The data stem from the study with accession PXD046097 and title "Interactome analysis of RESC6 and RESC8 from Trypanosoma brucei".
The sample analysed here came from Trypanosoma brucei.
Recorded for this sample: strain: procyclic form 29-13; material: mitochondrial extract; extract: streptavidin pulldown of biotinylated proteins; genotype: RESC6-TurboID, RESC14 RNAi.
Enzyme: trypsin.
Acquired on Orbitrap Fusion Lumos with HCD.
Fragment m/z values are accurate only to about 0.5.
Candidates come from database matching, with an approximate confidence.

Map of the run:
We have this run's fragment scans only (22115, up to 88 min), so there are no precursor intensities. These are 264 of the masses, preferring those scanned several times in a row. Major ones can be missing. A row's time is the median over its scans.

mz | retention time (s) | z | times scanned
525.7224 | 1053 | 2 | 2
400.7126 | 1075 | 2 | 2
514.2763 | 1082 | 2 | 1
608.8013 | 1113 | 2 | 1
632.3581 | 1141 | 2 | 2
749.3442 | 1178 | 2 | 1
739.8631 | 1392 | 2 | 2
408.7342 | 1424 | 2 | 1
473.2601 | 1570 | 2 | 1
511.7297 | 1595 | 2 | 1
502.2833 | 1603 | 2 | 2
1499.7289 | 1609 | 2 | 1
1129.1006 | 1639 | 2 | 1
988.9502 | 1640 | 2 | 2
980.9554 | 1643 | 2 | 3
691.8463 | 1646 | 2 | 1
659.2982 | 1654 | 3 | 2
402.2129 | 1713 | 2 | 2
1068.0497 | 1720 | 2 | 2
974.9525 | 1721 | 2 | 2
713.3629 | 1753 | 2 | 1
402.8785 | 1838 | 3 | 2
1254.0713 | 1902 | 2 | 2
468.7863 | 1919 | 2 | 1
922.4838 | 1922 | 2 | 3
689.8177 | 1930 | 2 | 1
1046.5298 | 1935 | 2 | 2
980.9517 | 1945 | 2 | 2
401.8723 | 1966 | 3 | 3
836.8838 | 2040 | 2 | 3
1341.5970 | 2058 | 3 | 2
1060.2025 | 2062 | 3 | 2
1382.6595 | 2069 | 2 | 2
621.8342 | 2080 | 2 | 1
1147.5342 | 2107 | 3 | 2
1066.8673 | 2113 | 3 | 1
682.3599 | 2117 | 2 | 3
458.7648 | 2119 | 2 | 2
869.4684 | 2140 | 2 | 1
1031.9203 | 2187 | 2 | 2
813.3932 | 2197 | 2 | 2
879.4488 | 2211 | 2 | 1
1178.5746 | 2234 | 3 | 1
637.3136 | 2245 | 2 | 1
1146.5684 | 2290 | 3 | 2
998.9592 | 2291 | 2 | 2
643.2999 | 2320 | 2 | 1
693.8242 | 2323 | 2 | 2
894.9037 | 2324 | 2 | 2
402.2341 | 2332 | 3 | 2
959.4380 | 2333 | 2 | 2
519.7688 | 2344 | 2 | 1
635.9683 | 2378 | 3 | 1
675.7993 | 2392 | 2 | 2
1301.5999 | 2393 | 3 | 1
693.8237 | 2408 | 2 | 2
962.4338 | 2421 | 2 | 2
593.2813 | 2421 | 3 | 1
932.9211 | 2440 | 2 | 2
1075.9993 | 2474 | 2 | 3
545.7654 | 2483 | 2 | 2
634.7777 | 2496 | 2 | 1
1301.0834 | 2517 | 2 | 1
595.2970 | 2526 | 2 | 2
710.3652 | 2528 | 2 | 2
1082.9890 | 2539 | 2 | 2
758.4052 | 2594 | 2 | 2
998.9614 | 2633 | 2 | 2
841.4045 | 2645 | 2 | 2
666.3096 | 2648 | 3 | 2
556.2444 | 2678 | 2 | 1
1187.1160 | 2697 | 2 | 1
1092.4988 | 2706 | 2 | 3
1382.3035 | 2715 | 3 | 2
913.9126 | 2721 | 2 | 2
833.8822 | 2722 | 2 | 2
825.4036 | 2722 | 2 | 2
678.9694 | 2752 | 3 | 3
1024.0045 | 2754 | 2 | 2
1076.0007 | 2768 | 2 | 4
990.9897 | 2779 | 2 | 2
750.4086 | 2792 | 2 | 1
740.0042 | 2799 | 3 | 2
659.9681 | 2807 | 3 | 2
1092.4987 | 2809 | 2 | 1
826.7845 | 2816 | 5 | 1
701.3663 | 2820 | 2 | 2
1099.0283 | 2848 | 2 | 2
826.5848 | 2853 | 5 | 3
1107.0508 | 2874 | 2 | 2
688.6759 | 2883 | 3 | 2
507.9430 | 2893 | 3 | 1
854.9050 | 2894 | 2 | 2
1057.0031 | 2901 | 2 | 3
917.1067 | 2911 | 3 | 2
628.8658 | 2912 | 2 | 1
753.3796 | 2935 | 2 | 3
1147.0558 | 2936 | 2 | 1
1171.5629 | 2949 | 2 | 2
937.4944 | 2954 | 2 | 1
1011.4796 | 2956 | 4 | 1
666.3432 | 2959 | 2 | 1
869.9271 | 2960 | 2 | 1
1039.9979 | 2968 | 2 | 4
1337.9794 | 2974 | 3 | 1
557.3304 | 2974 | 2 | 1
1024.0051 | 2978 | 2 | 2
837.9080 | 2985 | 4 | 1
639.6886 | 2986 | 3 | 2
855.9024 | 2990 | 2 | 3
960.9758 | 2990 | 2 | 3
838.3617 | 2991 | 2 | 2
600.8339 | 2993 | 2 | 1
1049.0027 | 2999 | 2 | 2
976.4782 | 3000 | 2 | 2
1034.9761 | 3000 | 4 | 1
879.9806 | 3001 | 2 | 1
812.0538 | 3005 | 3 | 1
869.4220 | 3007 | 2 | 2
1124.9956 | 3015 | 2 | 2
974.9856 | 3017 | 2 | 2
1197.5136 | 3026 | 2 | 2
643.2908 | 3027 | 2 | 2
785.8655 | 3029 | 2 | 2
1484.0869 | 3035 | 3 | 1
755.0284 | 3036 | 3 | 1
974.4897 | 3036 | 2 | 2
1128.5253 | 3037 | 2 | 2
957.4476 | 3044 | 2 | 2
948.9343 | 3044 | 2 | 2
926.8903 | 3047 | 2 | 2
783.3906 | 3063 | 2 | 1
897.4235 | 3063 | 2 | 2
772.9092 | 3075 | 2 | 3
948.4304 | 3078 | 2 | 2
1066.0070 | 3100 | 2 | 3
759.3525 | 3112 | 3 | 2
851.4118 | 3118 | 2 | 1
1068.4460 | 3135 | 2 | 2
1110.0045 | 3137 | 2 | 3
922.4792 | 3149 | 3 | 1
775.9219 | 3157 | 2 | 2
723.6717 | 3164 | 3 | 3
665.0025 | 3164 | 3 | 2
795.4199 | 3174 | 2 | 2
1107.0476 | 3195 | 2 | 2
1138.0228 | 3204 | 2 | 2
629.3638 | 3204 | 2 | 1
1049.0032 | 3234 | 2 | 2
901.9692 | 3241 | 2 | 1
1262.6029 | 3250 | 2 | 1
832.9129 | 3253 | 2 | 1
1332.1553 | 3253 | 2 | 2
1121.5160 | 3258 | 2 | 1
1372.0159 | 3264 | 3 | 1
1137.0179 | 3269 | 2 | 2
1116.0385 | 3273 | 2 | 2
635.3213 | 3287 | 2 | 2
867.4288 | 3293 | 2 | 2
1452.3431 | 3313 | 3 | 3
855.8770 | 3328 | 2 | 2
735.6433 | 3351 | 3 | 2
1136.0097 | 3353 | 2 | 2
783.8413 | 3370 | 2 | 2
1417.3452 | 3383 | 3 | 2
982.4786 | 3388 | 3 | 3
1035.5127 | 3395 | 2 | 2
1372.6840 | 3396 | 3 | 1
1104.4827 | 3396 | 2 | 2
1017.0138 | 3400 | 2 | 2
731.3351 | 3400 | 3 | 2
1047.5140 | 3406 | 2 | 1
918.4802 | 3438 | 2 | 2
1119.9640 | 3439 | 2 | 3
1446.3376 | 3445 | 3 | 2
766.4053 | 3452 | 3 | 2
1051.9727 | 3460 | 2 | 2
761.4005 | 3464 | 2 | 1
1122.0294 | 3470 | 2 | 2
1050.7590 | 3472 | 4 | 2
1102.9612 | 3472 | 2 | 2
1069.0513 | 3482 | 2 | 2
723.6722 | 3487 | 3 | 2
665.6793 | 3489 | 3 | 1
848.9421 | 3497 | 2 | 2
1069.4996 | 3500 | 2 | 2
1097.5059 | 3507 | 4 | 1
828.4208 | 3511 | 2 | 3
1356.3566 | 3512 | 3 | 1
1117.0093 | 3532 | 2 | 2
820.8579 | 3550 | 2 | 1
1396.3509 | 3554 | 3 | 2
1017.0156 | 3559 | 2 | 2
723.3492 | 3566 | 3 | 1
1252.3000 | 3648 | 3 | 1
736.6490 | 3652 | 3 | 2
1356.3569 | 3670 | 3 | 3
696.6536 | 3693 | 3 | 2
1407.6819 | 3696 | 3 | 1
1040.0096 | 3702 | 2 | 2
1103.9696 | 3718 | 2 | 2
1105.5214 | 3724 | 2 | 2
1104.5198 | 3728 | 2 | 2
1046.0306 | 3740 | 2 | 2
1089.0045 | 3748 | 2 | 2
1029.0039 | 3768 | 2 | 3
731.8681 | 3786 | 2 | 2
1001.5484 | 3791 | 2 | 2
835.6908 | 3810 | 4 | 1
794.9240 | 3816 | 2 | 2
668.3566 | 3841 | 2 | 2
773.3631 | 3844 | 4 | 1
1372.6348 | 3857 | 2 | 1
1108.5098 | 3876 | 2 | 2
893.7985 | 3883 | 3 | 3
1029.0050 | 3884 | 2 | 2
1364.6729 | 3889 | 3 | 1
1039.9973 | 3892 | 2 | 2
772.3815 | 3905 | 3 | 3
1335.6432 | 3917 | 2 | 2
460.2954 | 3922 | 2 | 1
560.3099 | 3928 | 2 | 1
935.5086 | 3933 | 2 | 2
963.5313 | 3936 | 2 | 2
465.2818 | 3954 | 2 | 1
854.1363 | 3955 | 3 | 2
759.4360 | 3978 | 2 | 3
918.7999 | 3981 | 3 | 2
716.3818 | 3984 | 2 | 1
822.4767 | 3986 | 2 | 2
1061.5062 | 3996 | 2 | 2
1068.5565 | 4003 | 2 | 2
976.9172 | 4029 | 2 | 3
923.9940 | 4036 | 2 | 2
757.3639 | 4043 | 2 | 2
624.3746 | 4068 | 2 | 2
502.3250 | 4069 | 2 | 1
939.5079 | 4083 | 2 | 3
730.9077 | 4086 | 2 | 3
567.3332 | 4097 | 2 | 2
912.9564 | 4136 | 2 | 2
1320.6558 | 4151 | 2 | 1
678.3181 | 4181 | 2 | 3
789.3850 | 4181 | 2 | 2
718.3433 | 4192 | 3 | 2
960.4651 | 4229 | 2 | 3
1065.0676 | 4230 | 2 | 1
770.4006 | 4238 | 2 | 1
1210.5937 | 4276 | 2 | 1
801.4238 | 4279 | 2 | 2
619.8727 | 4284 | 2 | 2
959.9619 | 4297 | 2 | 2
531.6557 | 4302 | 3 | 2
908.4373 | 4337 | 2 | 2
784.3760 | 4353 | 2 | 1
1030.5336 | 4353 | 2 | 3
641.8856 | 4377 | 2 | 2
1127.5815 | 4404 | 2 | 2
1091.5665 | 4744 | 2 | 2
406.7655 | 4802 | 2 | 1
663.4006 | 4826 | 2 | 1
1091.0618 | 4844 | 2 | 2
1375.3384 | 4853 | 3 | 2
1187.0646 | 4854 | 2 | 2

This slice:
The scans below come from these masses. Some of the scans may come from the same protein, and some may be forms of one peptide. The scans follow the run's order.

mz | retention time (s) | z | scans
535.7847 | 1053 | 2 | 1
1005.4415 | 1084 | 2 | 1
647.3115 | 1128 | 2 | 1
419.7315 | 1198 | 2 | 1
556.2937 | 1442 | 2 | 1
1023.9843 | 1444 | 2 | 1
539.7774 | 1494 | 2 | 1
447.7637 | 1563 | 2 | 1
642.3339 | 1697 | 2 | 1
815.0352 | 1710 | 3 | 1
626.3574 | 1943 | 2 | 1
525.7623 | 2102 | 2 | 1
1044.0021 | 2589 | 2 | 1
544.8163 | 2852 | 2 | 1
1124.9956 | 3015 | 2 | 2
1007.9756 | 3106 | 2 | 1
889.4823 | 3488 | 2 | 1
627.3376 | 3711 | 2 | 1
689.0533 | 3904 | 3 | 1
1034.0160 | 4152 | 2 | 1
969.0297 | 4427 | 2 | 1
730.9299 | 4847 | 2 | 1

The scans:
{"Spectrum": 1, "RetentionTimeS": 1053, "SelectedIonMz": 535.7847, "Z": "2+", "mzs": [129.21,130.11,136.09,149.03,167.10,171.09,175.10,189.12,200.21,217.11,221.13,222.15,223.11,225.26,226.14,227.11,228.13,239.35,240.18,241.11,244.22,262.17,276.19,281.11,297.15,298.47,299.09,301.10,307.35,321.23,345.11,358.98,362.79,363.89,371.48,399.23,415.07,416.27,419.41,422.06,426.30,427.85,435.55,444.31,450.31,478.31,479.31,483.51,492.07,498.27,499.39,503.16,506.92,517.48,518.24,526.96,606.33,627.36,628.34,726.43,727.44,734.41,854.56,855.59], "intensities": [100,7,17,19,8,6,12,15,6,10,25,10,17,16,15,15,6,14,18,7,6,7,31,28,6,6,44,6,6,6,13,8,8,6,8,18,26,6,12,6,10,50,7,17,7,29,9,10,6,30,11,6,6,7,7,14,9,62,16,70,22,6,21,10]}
Annotated peaks: 175.10 [y1] | 262.17 [y2] | 399.23 [y3] | 498.27 [y4] | 627.36 [y5] | 726.43 [y6] | 854.56 [y7] | 427.85 [y7^2+] | 217.11 [b2] | 345.11 [b3] | 444.31 [b4] | 244.22 [y2-H2O] | 426.30 [b4-H2O] | 189.12 [a2] | 526.96 [precursor-H2O^2+] | 499.39 [y4 isotope] | 628.34 [y5 isotope] | 727.44 [y6 isotope] | 855.59 [y7 isotope]
Rank 1: SEKVEVHSR
Conf.: 99%

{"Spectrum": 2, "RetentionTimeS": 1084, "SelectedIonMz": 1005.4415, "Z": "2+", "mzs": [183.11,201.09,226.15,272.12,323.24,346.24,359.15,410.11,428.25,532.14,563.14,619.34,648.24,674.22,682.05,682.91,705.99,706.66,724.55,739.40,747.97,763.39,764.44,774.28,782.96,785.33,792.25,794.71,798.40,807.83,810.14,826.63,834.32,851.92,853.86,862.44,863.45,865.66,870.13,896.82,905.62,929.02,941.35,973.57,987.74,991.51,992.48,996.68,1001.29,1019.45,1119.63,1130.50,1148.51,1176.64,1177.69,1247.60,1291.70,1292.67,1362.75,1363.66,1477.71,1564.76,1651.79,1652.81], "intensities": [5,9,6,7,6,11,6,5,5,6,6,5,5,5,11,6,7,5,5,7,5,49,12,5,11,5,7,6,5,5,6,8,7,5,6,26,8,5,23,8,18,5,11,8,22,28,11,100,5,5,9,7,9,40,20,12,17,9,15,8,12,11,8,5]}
Annotated peaks: 346.24 [y3] | 619.34 [y6] | 763.39 [y8] | 862.44 [y9] | 991.51 [y10] | 1119.63 [y11] | 1176.64 [y12] | 1291.70 [y13] | 1362.75 [y14] | 682.05 [y14^2+] | 1477.71 [y15] | 739.40 [y15^2+] | 1564.76 [y16] | 782.96 [y16^2+] | 1651.79 [y17] | 826.63 [y17^2+] | 870.13 [y18^2+] | 905.62 [y19^2+] | 941.35 [y20^2+] | 201.09 [b2] | 359.15 [b4] | 648.24 [b7] | 834.32 [b9] | 1019.45 [b11] | 1148.51 [b12] | 1247.60 [b13] | 973.57 [y10-H2O] | 183.11 [b2-H2O] | 428.25 [b5-H2O] | 1130.50 [b12-H2O] | 996.68 [precursor-H2O^2+] | 764.44 [y8 isotope] | 863.45 [y9 isotope] | 992.48 [y10 isotope] | 1177.69 [y12 isotope] | 1292.67 [y13 isotope] | 1652.81 [y17 isotope]
Rank 1: EAASSSDADGKEVGSSGEGNR
Conf.: 99%

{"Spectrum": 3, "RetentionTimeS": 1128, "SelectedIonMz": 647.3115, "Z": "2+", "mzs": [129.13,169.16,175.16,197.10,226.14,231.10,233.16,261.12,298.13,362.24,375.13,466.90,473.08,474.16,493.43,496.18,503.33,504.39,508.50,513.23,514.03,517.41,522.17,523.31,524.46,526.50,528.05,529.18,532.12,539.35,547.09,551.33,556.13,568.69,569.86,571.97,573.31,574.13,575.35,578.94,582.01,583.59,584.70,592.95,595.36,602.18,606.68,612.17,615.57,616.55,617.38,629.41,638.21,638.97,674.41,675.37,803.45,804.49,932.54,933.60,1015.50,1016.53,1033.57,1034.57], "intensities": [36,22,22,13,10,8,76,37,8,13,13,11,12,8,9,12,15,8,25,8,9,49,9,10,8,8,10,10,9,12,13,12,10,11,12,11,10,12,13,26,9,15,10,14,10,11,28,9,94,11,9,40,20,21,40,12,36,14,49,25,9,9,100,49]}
Annotated peaks: 175.16 [y1] | 375.13 [y3] | 503.33 [y4] | 617.38 [y5] | 674.41 [y6] | 803.45 [y7] | 932.54 [y8] | 466.90 [y8^2+] | 1033.57 [y9] | 517.41 [y9^2+] | 261.12 [b2] | 362.24 [b3] | 1015.50 [y9-H2O] | 1016.53 [y9-NH3] | 233.16 [a2] | 638.21 [precursor-H2O^2+] | 675.37 [y6 isotope] | 804.49 [y7 isotope] | 933.60 [y8 isotope] | 1034.57 [y9 isotope]
Rank 1: M(ox)LTEEGNKAER
Conf.: 99%

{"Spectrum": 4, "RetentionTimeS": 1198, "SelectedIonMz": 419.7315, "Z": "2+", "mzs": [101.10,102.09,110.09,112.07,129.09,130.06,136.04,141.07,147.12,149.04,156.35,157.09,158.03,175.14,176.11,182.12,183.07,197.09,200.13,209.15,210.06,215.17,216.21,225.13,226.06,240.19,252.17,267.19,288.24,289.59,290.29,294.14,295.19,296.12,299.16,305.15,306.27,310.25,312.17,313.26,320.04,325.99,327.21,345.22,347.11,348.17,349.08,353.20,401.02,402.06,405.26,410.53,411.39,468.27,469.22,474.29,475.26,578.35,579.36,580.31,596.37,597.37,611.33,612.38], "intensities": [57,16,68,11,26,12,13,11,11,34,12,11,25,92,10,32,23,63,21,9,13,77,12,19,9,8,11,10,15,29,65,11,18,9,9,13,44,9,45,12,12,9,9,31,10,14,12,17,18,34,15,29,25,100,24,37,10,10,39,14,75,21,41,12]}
Annotated peaks: 175.14 [y1] | 288.24 [y2] | 345.22 [y3] | 474.29 [y4] | 611.33 [y5] | 306.27 [y5^2+] | 157.09 [y1-H2O] | 210.06 [b2-H2O] | 347.11 [b3-H2O] | 348.17 [b3-NH3] | 101.10 [a1] | 200.13 [a2] | 110.09 [immonium H] | 475.26 [y4 isotope] | 612.38 [y5 isotope]
Rank 1: QVHEGLR
Conf.: 95%

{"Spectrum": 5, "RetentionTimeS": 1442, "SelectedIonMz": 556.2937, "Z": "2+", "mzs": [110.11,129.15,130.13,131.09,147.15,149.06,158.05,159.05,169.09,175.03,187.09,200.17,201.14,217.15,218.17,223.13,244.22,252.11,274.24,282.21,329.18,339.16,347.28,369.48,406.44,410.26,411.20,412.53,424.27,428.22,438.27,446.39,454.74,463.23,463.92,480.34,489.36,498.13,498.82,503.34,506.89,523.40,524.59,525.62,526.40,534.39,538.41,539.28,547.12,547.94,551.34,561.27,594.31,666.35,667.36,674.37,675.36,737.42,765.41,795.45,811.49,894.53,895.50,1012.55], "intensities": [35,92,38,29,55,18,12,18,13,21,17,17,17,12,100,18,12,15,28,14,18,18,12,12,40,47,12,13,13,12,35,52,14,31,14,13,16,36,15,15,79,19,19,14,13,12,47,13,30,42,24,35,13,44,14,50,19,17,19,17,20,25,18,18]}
Annotated peaks: 147.15 [y1] | 218.17 [y2] | 347.28 [y3] | 446.39 [y4] | 561.27 [y5] | 674.37 [y6] | 811.49 [y7] | 406.44 [y7^2+] | 463.23 [y8^2+] | 1012.55 [y9] | 506.89 [y9^2+] | 187.09 [b2] | 438.27 [b4] | 551.34 [b5] | 666.35 [b6] | 765.41 [b7] | 894.53 [b8] | 129.15 [y1-H2O] | 200.17 [y2-H2O] | 201.14 [y2-NH3] | 169.09 [b2-H2O] | 534.39 [b5-NH3] | 410.26 [a4] | 737.42 [a7] | 110.11 [immonium H] | 667.36 [b6 isotope] | 675.36 [y6 isotope] | 895.50 [b8 isotope]
Rank 1: VSNHIDVEAK
Conf.: 99%

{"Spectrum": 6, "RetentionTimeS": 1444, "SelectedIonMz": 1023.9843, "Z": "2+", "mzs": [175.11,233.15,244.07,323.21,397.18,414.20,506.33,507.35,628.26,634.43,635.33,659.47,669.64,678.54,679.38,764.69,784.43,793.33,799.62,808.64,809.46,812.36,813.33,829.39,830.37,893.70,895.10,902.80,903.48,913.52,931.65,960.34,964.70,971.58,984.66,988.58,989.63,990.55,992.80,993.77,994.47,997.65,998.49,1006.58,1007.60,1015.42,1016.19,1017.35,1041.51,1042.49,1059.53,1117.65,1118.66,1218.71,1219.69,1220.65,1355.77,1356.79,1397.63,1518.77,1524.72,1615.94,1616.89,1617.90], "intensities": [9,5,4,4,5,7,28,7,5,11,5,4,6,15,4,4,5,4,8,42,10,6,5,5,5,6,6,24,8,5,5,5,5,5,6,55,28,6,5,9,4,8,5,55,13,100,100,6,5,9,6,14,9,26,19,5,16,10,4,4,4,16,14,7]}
Annotated peaks: 175.11 [y1] | 506.33 [y4] | 634.43 [y5] | 988.58 [y8] | 1117.65 [y9] | 1218.71 [y10] | 1355.77 [y11] | 678.54 [y11^2+] | 1518.77 [y12] | 1615.94 [y13] | 808.64 [y13^2+] | 902.80 [y15^2+] | 244.07 [b2] | 829.39 [b7] | 1059.53 [b9] | 971.58 [y8-NH3] | 799.62 [y13-H2O^2+] | 414.20 [b4-H2O] | 812.36 [b7-NH3] | 913.52 [b8-NH3] | 1041.51 [b9-H2O] | 1042.49 [b9-NH3] | 1524.72 [b13-NH3] | 1015.42 [precursor-H2O^2+] | 507.35 [y4 isotope] | 635.33 [y5 isotope] | 989.63 [y8 isotope] | 1118.66 [y9 isotope] | 1219.69 [y10 isotope] | 1356.79 [y11 isotope] | 1616.89 [y13 isotope]
Rank 1: QDSTPYHTEPQEKPAYR
Conf.: 99%

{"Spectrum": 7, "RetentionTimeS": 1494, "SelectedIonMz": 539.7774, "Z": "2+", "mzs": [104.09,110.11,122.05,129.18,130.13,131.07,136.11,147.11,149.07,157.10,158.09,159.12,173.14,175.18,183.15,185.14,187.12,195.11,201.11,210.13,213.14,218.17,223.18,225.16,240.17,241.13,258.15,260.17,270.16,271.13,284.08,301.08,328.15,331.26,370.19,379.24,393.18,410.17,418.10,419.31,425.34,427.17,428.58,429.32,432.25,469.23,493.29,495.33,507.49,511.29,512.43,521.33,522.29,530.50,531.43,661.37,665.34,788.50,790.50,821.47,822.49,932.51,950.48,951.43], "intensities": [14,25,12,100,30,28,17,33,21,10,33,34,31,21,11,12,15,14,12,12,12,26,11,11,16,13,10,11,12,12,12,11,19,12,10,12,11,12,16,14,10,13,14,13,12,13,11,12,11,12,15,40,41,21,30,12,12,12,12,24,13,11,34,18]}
Annotated peaks: 147.11 [y1] | 218.17 [y2] | 331.26 [y3] | 432.25 [y4] | 821.47 [y7] | 950.48 [y8] | 258.15 [b2] | 932.51 [b8] | 129.18 [y1-H2O] | 201.11 [y2-NH3] | 240.17 [b2-H2O] | 370.19 [b3-NH3] | 104.09 [immonium M] | 822.49 [y7 isotope] | 951.43 [y8 isotope]
Rank 1: KEEMETLAK
Conf.: 99%

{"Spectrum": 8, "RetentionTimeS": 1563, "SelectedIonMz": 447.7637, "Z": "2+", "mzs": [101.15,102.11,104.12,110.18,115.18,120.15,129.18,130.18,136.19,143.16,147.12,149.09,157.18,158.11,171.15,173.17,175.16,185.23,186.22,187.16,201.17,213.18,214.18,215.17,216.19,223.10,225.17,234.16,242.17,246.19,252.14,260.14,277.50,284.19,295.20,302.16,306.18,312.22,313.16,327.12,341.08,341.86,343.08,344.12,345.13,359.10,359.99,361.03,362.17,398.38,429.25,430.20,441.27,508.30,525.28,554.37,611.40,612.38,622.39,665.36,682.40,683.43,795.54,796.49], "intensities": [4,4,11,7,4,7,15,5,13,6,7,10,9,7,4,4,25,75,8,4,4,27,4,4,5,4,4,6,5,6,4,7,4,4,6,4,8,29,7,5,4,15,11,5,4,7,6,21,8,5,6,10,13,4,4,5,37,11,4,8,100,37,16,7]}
Annotated peaks: 175.16 [y1] | 312.22 [y2] | 441.27 [y3] | 554.37 [y4] | 611.40 [y5] | 306.18 [y5^2+] | 682.40 [y6] | 341.86 [y6^2+] | 795.54 [y7] | 213.18 [b2] | 284.19 [b3] | 361.03 [b7^2+] | 157.18 [y1-H2O] | 295.20 [y2-NH3] | 665.36 [y6-NH3] | 185.23 [a2] | 110.18 [immonium H] | 612.38 [y5 isotope] | 683.43 [y6 isotope] | 796.49 [y7 isotope]
Rank 1: VLAGIEHR
Conf.: 99%

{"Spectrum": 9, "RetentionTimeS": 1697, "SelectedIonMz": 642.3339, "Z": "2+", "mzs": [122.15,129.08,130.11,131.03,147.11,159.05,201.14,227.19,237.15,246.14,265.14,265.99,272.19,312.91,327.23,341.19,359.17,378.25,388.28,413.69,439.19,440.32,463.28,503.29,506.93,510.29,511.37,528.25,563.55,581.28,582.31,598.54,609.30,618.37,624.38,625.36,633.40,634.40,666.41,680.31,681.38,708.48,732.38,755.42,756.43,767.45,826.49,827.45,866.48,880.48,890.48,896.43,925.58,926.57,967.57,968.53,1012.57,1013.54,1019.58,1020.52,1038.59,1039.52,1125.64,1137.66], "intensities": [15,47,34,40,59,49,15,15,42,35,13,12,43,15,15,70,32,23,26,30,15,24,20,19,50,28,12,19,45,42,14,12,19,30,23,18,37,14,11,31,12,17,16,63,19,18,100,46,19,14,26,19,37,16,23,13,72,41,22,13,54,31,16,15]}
Annotated peaks: 147.11 [y1] | 246.14 [y2] | 388.28 [y4] | 503.29 [y5] | 618.37 [y6] | 755.42 [y7] | 378.25 [y7^2+] | 826.49 [y8] | 413.69 [y8^2+] | 925.58 [y9] | 463.28 [y9^2+] | 1012.57 [y10] | 506.93 [y10^2+] | 1125.64 [y11] | 563.55 [y11^2+] | 159.05 [b2] | 272.19 [b3] | 359.17 [b4] | 666.41 [b7] | 896.43 [b9] | 967.57 [b10] | 1038.59 [b11] | 1137.66 [b12] | 129.08 [y1-H2O] | 341.19 [b4-H2O] | 440.32 [b5-H2O] | 131.03 [a2] | 633.40 [precursor-H2O^2+] | 756.43 [y7 isotope] | 827.45 [y8 isotope] | 926.57 [y9 isotope] | 968.53 [b10 isotope] | 1013.54 [y10 isotope] | 1039.52 [b11 isotope]
Rank 1: SALSVAHDDAAVK
Conf.: 99%

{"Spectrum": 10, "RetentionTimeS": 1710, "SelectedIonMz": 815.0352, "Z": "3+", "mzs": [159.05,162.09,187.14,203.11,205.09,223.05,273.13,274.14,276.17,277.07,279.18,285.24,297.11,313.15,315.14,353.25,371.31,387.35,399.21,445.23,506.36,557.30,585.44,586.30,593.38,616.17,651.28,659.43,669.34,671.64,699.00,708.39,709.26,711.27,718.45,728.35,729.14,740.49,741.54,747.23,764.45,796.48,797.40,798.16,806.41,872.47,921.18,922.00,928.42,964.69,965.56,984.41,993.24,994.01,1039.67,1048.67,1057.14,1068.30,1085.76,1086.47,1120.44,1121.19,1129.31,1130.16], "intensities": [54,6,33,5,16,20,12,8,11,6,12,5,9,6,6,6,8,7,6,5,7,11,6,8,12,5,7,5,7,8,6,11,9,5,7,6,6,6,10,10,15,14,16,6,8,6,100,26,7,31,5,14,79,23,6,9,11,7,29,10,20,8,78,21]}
Annotated peaks: 276.17 [y2] | 203.11 [y3^2+] | 506.36 [y4] | 593.38 [y5] | 297.11 [y5^2+] | 740.49 [y6] | 928.42 [y8] | 671.64 [y12^2+] | 764.45 [y14^2+] | 872.47 [y16^2+] | 921.18 [y17^2+] | 964.69 [y18^2+] | 993.24 [y19^2+] | 1057.14 [y20^2+] | 1085.76 [y21^2+] | 1129.31 [y22^2+] | 187.14 [b2] | 387.35 [y3-H2O] | 313.15 [b4-H2O] | 585.44 [b7-H2O] | 586.30 [b7-NH3] | 159.05 [a2]
Rank 1: SVSGQGSPTDADRGEASTFSTEEK
Conf.: 99%

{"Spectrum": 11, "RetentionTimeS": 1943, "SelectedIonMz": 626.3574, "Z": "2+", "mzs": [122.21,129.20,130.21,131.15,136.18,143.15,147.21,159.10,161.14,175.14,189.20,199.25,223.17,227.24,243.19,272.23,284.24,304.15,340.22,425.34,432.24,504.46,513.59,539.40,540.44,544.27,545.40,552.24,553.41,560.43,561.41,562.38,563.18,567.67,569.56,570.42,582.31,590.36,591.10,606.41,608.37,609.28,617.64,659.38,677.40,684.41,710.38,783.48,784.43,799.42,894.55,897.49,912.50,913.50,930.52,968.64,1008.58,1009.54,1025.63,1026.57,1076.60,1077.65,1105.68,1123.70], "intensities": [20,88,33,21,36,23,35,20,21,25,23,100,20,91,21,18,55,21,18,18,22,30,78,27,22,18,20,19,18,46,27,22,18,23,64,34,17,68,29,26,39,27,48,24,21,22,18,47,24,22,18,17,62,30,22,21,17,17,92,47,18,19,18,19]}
Annotated peaks: 147.21 [y1] | 284.24 [y2] | 684.41 [y5] | 783.48 [y6] | 912.50 [y7] | 1025.63 [y8] | 513.59 [y8^2+] | 227.24 [b2] | 340.22 [b3] | 968.64 [b8] | 1105.68 [b9] | 129.20 [y1-H2O] | 894.55 [y7-H2O] | 1008.58 [y8-NH3] | 199.25 [a2] | 1077.65 [a9] | 617.64 [precursor-H2O^2+] | 784.43 [y6 isotope] | 913.50 [y7 isotope] | 1026.57 [y8 isotope]
Rank 1: LLLEVDREHK
Conf.: 99%

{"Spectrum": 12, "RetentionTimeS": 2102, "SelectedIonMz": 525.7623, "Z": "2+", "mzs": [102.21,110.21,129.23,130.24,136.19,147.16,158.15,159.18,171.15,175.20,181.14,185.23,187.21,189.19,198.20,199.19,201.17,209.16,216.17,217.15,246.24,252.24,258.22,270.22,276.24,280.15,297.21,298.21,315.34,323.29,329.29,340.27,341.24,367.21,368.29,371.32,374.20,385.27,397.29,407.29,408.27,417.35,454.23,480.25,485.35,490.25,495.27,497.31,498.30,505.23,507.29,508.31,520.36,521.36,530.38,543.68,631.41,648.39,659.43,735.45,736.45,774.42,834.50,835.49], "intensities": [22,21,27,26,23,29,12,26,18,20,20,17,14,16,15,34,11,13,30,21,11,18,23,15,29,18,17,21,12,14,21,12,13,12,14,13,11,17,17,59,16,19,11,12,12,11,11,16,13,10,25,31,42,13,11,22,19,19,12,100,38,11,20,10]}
Annotated peaks: 147.16 [y1] | 276.24 [y2] | 407.29 [y3] | 520.36 [y4] | 648.39 [y5] | 735.45 [y6] | 368.29 [y6^2+] | 834.50 [y7] | 217.15 [b2] | 258.22 [y2-H2O] | 631.41 [y5-NH3] | 199.19 [b2-H2O] | 298.21 [b3-H2O] | 385.27 [b4-H2O] | 102.21 [a1] | 189.19 [a2] | 408.27 [y3 isotope] | 521.36 [y4 isotope] | 736.45 [y6 isotope] | 835.49 [y7 isotope]
Rank 1: ESVSQIMEK
Conf.: 99%

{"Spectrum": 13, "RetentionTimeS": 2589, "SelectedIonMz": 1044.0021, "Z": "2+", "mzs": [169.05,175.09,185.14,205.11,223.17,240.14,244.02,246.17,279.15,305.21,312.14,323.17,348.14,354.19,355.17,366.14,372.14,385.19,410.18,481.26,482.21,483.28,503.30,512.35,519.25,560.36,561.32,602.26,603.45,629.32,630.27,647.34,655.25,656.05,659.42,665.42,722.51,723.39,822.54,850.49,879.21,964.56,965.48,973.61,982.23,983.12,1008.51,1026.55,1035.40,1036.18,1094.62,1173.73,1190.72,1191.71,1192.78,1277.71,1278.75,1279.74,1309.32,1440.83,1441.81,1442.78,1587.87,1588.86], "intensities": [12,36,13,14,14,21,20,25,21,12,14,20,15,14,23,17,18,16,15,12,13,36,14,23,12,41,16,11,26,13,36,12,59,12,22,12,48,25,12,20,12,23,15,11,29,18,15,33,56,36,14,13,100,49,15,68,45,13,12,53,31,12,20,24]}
Annotated peaks: 175.09 [y1] | 312.14 [y2] | 512.35 [y4] | 722.51 [y6] | 850.49 [y7] | 964.56 [y8] | 1190.72 [y10] | 1277.71 [y11] | 1440.83 [y12] | 1587.87 [y13] | 372.14 [b3] | 647.34 [b5] | 1173.73 [y10-NH3] | 240.14 [b2-NH3] | 354.19 [b3-H2O] | 355.17 [b3-NH3] | 482.21 [b4-H2O] | 629.32 [b5-H2O] | 630.27 [b5-NH3] | 1035.40 [precursor-H2O^2+] | 723.39 [y6 isotope] | 965.48 [y8 isotope] | 1191.71 [y10 isotope] | 1278.75 [y11 isotope] | 1441.81 [y12 isotope] | 1588.86 [y13 isotope]
Rank 1: QQDQFYSPENQPISLHR
Conf.: 99%

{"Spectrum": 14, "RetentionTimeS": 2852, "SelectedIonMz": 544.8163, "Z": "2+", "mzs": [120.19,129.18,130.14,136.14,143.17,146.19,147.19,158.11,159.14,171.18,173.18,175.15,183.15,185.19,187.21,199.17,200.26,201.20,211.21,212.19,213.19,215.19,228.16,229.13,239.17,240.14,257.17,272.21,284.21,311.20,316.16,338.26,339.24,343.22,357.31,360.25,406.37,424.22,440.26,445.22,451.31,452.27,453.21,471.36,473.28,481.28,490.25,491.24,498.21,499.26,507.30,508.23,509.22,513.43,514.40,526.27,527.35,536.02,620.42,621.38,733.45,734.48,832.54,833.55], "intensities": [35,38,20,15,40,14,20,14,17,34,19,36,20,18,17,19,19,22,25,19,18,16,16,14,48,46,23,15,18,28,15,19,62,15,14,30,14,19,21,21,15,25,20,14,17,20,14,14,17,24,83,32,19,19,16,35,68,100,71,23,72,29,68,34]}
Annotated peaks: 175.15 [y1] | 360.25 [y3] | 507.30 [y4] | 620.42 [y5] | 733.45 [y6] | 832.54 [y7] | 257.17 [b2] | 158.11 [y1-NH3] | 272.21 [y2-NH3] | 343.22 [y3-NH3] | 490.25 [y4-NH3] | 239.17 [b2-H2O] | 338.26 [b3-H2O] | 339.24 [b3-NH3] | 451.31 [b4-H2O] | 452.27 [b4-NH3] | 536.02 [precursor-H2O^2+] | 120.19 [immonium F] | 508.23 [y4 isotope] | 621.38 [y5 isotope] | 734.48 [y6 isotope] | 833.55 [y7 isotope]
Rank 1: QQVLIFANR
Conf.: 99%

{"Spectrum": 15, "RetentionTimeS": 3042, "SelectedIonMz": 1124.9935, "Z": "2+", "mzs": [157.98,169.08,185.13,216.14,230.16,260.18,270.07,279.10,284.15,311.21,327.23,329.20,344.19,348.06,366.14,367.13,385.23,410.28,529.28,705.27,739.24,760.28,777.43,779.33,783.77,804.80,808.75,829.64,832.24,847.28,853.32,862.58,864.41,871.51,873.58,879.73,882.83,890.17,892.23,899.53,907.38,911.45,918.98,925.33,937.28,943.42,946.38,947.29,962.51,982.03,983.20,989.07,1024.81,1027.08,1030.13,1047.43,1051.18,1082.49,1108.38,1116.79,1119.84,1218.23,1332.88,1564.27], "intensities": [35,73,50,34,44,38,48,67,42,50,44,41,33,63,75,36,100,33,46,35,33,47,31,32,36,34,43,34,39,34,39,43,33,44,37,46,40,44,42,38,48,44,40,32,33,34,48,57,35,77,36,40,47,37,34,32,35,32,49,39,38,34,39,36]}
Annotated peaks: none
Rank 1: unknown

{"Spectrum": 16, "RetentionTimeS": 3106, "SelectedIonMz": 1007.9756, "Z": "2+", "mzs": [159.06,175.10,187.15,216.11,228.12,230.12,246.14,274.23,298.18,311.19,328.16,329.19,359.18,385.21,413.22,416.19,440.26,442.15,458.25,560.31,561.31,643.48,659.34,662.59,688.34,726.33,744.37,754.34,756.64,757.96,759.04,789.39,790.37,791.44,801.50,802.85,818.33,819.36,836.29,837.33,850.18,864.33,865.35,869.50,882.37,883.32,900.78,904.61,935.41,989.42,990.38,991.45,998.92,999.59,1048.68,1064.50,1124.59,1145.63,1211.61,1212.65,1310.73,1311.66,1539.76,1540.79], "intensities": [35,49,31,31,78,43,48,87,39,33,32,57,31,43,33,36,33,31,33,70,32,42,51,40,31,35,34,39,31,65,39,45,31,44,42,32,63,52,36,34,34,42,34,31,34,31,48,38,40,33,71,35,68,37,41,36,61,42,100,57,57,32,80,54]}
Annotated peaks: 175.10 [y1] | 274.23 [y2] | 789.39 [y7] | 904.61 [y8] | 1124.59 [y10] | 1211.61 [y11] | 1310.73 [y12] | 1539.76 [y14] | 359.18 [b3-H2O] | 458.25 [b4-H2O] | 688.34 [b6-NH3] | 998.92 [precursor-H2O^2+] | 1212.65 [y11 isotope] | 1311.66 [y12 isotope] | 1540.79 [y14 isotope]
Rank 1: QFTVNDVSGYDESALDVR
Conf.: 90%

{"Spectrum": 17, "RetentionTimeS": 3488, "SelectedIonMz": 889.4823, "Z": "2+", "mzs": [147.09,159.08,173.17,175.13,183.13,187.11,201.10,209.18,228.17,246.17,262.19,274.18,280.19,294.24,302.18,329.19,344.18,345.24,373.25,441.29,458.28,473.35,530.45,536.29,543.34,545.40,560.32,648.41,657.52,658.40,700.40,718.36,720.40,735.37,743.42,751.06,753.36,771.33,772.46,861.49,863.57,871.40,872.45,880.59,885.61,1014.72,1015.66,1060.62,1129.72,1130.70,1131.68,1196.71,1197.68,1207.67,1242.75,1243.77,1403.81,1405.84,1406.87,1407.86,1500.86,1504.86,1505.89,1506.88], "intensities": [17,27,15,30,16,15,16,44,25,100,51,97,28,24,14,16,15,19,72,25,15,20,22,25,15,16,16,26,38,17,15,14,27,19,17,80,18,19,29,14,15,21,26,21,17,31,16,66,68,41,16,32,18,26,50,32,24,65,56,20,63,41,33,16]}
Annotated peaks: 175.13 [y1] | 473.35 [y4] | 657.52 [y6] | 772.46 [y7] | 885.61 [y8] | 1014.72 [y9] | 1129.72 [y10] | 1242.75 [y11] | 1405.84 [y12] | 1504.86 [y13] | 274.18 [b2] | 373.25 [b3] | 536.29 [b4] | 246.17 [a2] | 345.24 [a3] | 880.59 [precursor-H2O^2+] | 658.40 [y6 isotope] | 1015.66 [y9 isotope] | 1130.70 [y10 isotope] | 1243.77 [y11 isotope] | 1406.87 [y12 isotope] | 1505.89 [y13 isotope]
Rank 1: C(cam)IVYIDEIDAIGLKR
Conf.: 99%

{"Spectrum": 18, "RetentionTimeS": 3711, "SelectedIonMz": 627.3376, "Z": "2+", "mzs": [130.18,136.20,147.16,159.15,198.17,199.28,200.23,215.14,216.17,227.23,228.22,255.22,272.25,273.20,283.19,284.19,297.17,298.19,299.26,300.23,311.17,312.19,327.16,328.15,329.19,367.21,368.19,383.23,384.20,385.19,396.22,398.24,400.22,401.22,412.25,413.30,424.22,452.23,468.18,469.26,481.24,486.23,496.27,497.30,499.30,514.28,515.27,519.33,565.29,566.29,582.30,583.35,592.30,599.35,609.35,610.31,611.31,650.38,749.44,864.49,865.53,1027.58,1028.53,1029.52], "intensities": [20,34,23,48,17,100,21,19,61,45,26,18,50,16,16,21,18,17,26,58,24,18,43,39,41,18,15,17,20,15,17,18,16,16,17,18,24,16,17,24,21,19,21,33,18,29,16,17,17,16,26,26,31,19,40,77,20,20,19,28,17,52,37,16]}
Annotated peaks: 147.16 [y1] | 519.33 [y4] | 650.38 [y5] | 749.44 [y6] | 864.49 [y7] | 1027.58 [y8] | 514.28 [y8^2+] | 227.23 [b2] | 130.18 [y1-NH3] | 199.28 [a2] | 136.20 [immonium Y] | 865.53 [y7 isotope] | 1028.53 [y8 isotope]
Rank 1: LLYDVMC(cam)IVK
Conf.: 90%

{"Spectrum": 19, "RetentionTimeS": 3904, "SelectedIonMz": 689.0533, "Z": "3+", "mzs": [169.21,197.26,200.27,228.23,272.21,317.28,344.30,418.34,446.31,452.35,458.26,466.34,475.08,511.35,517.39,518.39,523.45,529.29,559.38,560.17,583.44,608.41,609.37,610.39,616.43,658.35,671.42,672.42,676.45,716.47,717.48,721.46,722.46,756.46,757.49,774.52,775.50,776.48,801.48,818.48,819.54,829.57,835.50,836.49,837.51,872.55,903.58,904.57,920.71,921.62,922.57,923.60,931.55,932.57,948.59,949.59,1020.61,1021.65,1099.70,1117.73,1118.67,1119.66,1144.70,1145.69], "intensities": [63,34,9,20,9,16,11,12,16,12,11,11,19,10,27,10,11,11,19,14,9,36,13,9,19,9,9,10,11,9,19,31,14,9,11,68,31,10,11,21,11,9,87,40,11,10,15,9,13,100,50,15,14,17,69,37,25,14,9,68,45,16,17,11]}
Annotated peaks: 317.28 [y3] | 446.31 [y4] | 517.39 [y5] | 616.43 [y6] | 717.48 [y7] | 774.52 [y8] | 921.62 [y9] | 1020.61 [y10] | 1117.73 [y11] | 559.38 [y11^2+] | 200.27 [b2] | 344.30 [b4] | 608.41 [b6] | 721.46 [b7] | 835.50 [b8] | 418.34 [b8^2+] | 948.59 [b9] | 475.08 [b9^2+] | 523.45 [b10^2+] | 1144.70 [b11] | 228.23 [y2-H2O] | 756.46 [y8-H2O] | 757.49 [y8-NH3] | 903.58 [y9-H2O] | 1099.70 [y11-H2O] | 818.48 [b8-NH3] | 931.55 [b9-NH3] | 716.47 [b14-H2O^2+] | 801.48 [b16-H2O^2+] | 518.39 [y5 isotope] | 609.37 [b6 isotope] | 722.46 [b7 isotope] | 775.50 [y8 isotope] | 819.54 [b8-NH3 isotope] | 836.49 [b8 isotope] | 922.57 [y9 isotope] | 949.59 [b9 isotope] | 1021.65 [y10 isotope] | 1118.67 [y11 isotope] | 1145.69 [b11 isotope]
Rank 1: KAGSTYLNLPVFGTVAEAVK
Conf.: 99%

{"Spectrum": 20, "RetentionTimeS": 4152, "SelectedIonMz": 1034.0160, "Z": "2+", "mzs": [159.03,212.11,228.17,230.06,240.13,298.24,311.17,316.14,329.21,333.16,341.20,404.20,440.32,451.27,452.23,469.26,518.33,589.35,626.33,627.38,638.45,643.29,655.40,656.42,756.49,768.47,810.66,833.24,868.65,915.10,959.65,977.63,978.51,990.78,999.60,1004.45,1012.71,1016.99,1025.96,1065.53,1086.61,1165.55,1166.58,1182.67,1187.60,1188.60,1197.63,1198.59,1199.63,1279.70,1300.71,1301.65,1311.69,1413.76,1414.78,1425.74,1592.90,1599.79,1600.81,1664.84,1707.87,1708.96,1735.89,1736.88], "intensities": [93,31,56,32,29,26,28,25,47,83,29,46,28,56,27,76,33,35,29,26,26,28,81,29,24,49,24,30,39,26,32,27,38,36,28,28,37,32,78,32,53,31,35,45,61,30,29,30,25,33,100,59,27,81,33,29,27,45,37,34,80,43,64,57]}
Annotated peaks: none
Rank 1: no confident match

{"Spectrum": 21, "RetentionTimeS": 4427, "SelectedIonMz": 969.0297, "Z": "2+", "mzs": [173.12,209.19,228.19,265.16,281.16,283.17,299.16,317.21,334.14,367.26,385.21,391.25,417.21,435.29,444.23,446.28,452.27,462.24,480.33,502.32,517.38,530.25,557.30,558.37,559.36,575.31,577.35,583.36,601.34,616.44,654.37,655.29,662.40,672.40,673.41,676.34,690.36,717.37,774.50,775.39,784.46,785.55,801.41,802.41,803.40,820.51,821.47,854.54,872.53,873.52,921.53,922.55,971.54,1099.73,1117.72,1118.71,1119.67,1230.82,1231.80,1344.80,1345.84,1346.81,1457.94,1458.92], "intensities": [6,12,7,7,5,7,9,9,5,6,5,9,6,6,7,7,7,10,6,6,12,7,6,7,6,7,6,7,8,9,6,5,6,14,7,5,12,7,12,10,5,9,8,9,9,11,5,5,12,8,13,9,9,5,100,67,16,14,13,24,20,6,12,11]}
Against scan 19, this peptide measures about 128.09 Da lighter. The peaks in common include that scan's y4, y5, y6, y7, y8, y9 and y11. Shifted by that mass: scan 19's b6 to 480.33 (b5 here), b9 to 820.51 (b8 here).
Annotated peaks: 446.28 [y4] | 517.38 [y5] | 616.44 [y6] | 717.37 [y7] | 774.50 [y8] | 921.53 [y9] | 1117.72 [y11] | 1230.82 [y12] | 1344.80 [y13] | 1457.94 [y14] | 480.33 [b5] | 820.51 [b8] | 228.19 [y2-H2O] | 1099.73 [y11-H2O] | 299.16 [b4-H2O] | 462.24 [b5-H2O] | 575.31 [b6-H2O] | 690.36 [b7-NH3] | 802.41 [b8-H2O] | 803.40 [b8-NH3] | 452.27 [a5] | 317.21 [b4 or y3] | 821.47 [b8 isotope] | 922.55 [y9 isotope] | 1118.71 [y11 isotope] | 1231.80 [y12 isotope] | 1345.84 [y13 isotope] | 1458.92 [y14 isotope]
Rank 1: AGSTYLNLPVFGTVAEAVK
Conf.: 99%

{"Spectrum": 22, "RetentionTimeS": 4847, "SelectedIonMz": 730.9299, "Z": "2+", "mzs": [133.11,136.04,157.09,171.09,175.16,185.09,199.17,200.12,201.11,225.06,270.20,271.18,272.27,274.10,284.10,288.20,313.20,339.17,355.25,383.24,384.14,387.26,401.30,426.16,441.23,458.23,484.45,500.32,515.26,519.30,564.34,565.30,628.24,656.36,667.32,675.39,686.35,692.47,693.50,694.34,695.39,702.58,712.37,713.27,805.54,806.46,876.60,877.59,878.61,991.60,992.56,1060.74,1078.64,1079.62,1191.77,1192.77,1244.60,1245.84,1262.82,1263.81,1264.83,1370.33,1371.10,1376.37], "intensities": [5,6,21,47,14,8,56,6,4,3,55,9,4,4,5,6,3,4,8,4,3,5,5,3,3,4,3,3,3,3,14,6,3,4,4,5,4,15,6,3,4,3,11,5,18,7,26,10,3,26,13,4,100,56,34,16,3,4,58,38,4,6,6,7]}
Annotated peaks: 175.16 [y1] | 288.20 [y2] | 401.30 [y3] | 564.34 [y4] | 692.47 [y5] | 805.54 [y6] | 876.60 [y7] | 991.60 [y8] | 1078.64 [y9] | 1191.77 [y10] | 1262.82 [y11] | 199.17 [b2] | 270.20 [b3] | 656.36 [b7] | 157.09 [y1-H2O] | 675.39 [y5-NH3] | 171.09 [a2] | 355.25 [a4] | 136.04 [immonium Y] | 565.30 [y4 isotope] | 693.50 [y5 isotope] | 806.46 [y6 isotope] | 877.59 [y7 isotope] | 992.56 [y8 isotope] | 1079.62 [y9 isotope] | 1192.77 [y10 isotope] | 1263.81 [y11 isotope]
Rank 1: VVAISDALQYLLR
Conf.: 99%

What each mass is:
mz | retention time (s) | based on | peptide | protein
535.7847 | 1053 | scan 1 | SEKVEVHSR | Guide RNA binding protein (Q382K8)
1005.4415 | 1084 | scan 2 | EAASSSDADGKEVGSSGEGNR | Guide RNA binding protein (Q382K8)
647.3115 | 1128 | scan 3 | M(ox)LTEEGNKAER | Guide RNA binding protein (Q382K8)
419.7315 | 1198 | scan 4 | QVHEGLR | SAM-dependent MTase RsmB/NOP-type domain-containing protein (Q381D3)
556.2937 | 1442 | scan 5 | VSNHIDVEAK | Tb04.1D20.320
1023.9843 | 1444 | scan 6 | QDSTPYHTEPQEKPAYR | Mitochondrial ribosomal protein S18 (Q38AS2)
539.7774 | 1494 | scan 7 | KEEMETLAK | Tb04.1D20.320
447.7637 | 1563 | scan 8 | VLAGIEHR | Tb04.1D20.320
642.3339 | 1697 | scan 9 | SALSVAHDDAAVK | Tb03.28C22.920
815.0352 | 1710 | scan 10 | SVSGQGSPTDADRGEASTFSTEEK | Tb08.10J17.450
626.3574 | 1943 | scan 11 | LLLEVDREHK | Tb08.10J17.450
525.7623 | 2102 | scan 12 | ESVSQIMEK | Phytoene synthase (Q383T9)
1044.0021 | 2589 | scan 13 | QQDQFYSPENQPISLHR | Mitochondrial ribosomal protein S18 (Q38AS2)
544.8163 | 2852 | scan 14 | QQVLIFANR | Tb08.10J17.450
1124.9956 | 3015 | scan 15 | unknown | -
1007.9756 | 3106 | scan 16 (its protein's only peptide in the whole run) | QFTVNDVSGYDESALDVR | Tb06.30P15.370 (rests on one peptide)
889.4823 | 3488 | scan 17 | C(cam)IVYIDEIDAIGLKR | Tb04.1D20.320
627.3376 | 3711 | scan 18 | LLYDVMC(cam)IVK | Phytoene synthase (Q383T9)
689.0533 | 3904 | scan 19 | KAGSTYLNLPVFGTVAEAVK | Tb03.48O8.710
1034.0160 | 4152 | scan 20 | unknown | -
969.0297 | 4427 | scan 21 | AGSTYLNLPVFGTVAEAVK | Tb03.48O8.710
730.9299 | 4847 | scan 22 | VVAISDALQYLLR | SAM-dependent MTase RsmB/NOP-type domain-containing protein (Q381D3)

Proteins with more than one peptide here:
- Scans 1, 2 and 3: 3 peptides of Guide RNA binding protein (Tb11.01.4860, Q382K8). These scans cover residues 30-50, 110-120 and 142-150 of its 224 residues.
- Scans 4 and 22: 2 peptides of SAM-dependent MTase RsmB/NOP-type domain-containing protein (Tb11.01.8230, Q381D3). These scans cover residues 469-475 and 940-952 of its 1068 residues.
- Scans 5, 7, 8 and 17: 4 peptides of ATP-dependent zinc metallopeptidase, putative (Tb04.1D20.320, Q57Y25). These scans cover residues 403-417, 674-681, 811-820 and 838-846 of its 877 residues.
- Scans 6 and 13: 2 peptides of Mitochondrial ribosomal protein S18 (Tb10.6k15.3900, Q38AS2). These scans cover residues 33-49 and 249-265 of its 320 residues.
- Scans 10, 11 and 14: 3 peptides of RNA helicase (Tb08.10J17.450, Q581A3). These scans cover residues 217-240, 504-513 and 548-556 of its 745 residues.
- Scans 12 and 18: 2 peptides of Phytoene synthase (Tb11.01.1660, Q383T9). These scans cover residues 290-298 and 439-448 of its 553 residues.
- Scans 19 and 21: 2 peptides of Succinate--CoA ligase [ADP-forming] subunit alpha, mitochondrial (Tb03.48O8.710, Q582T6). These scans cover residues 49-68 of its 301 residues.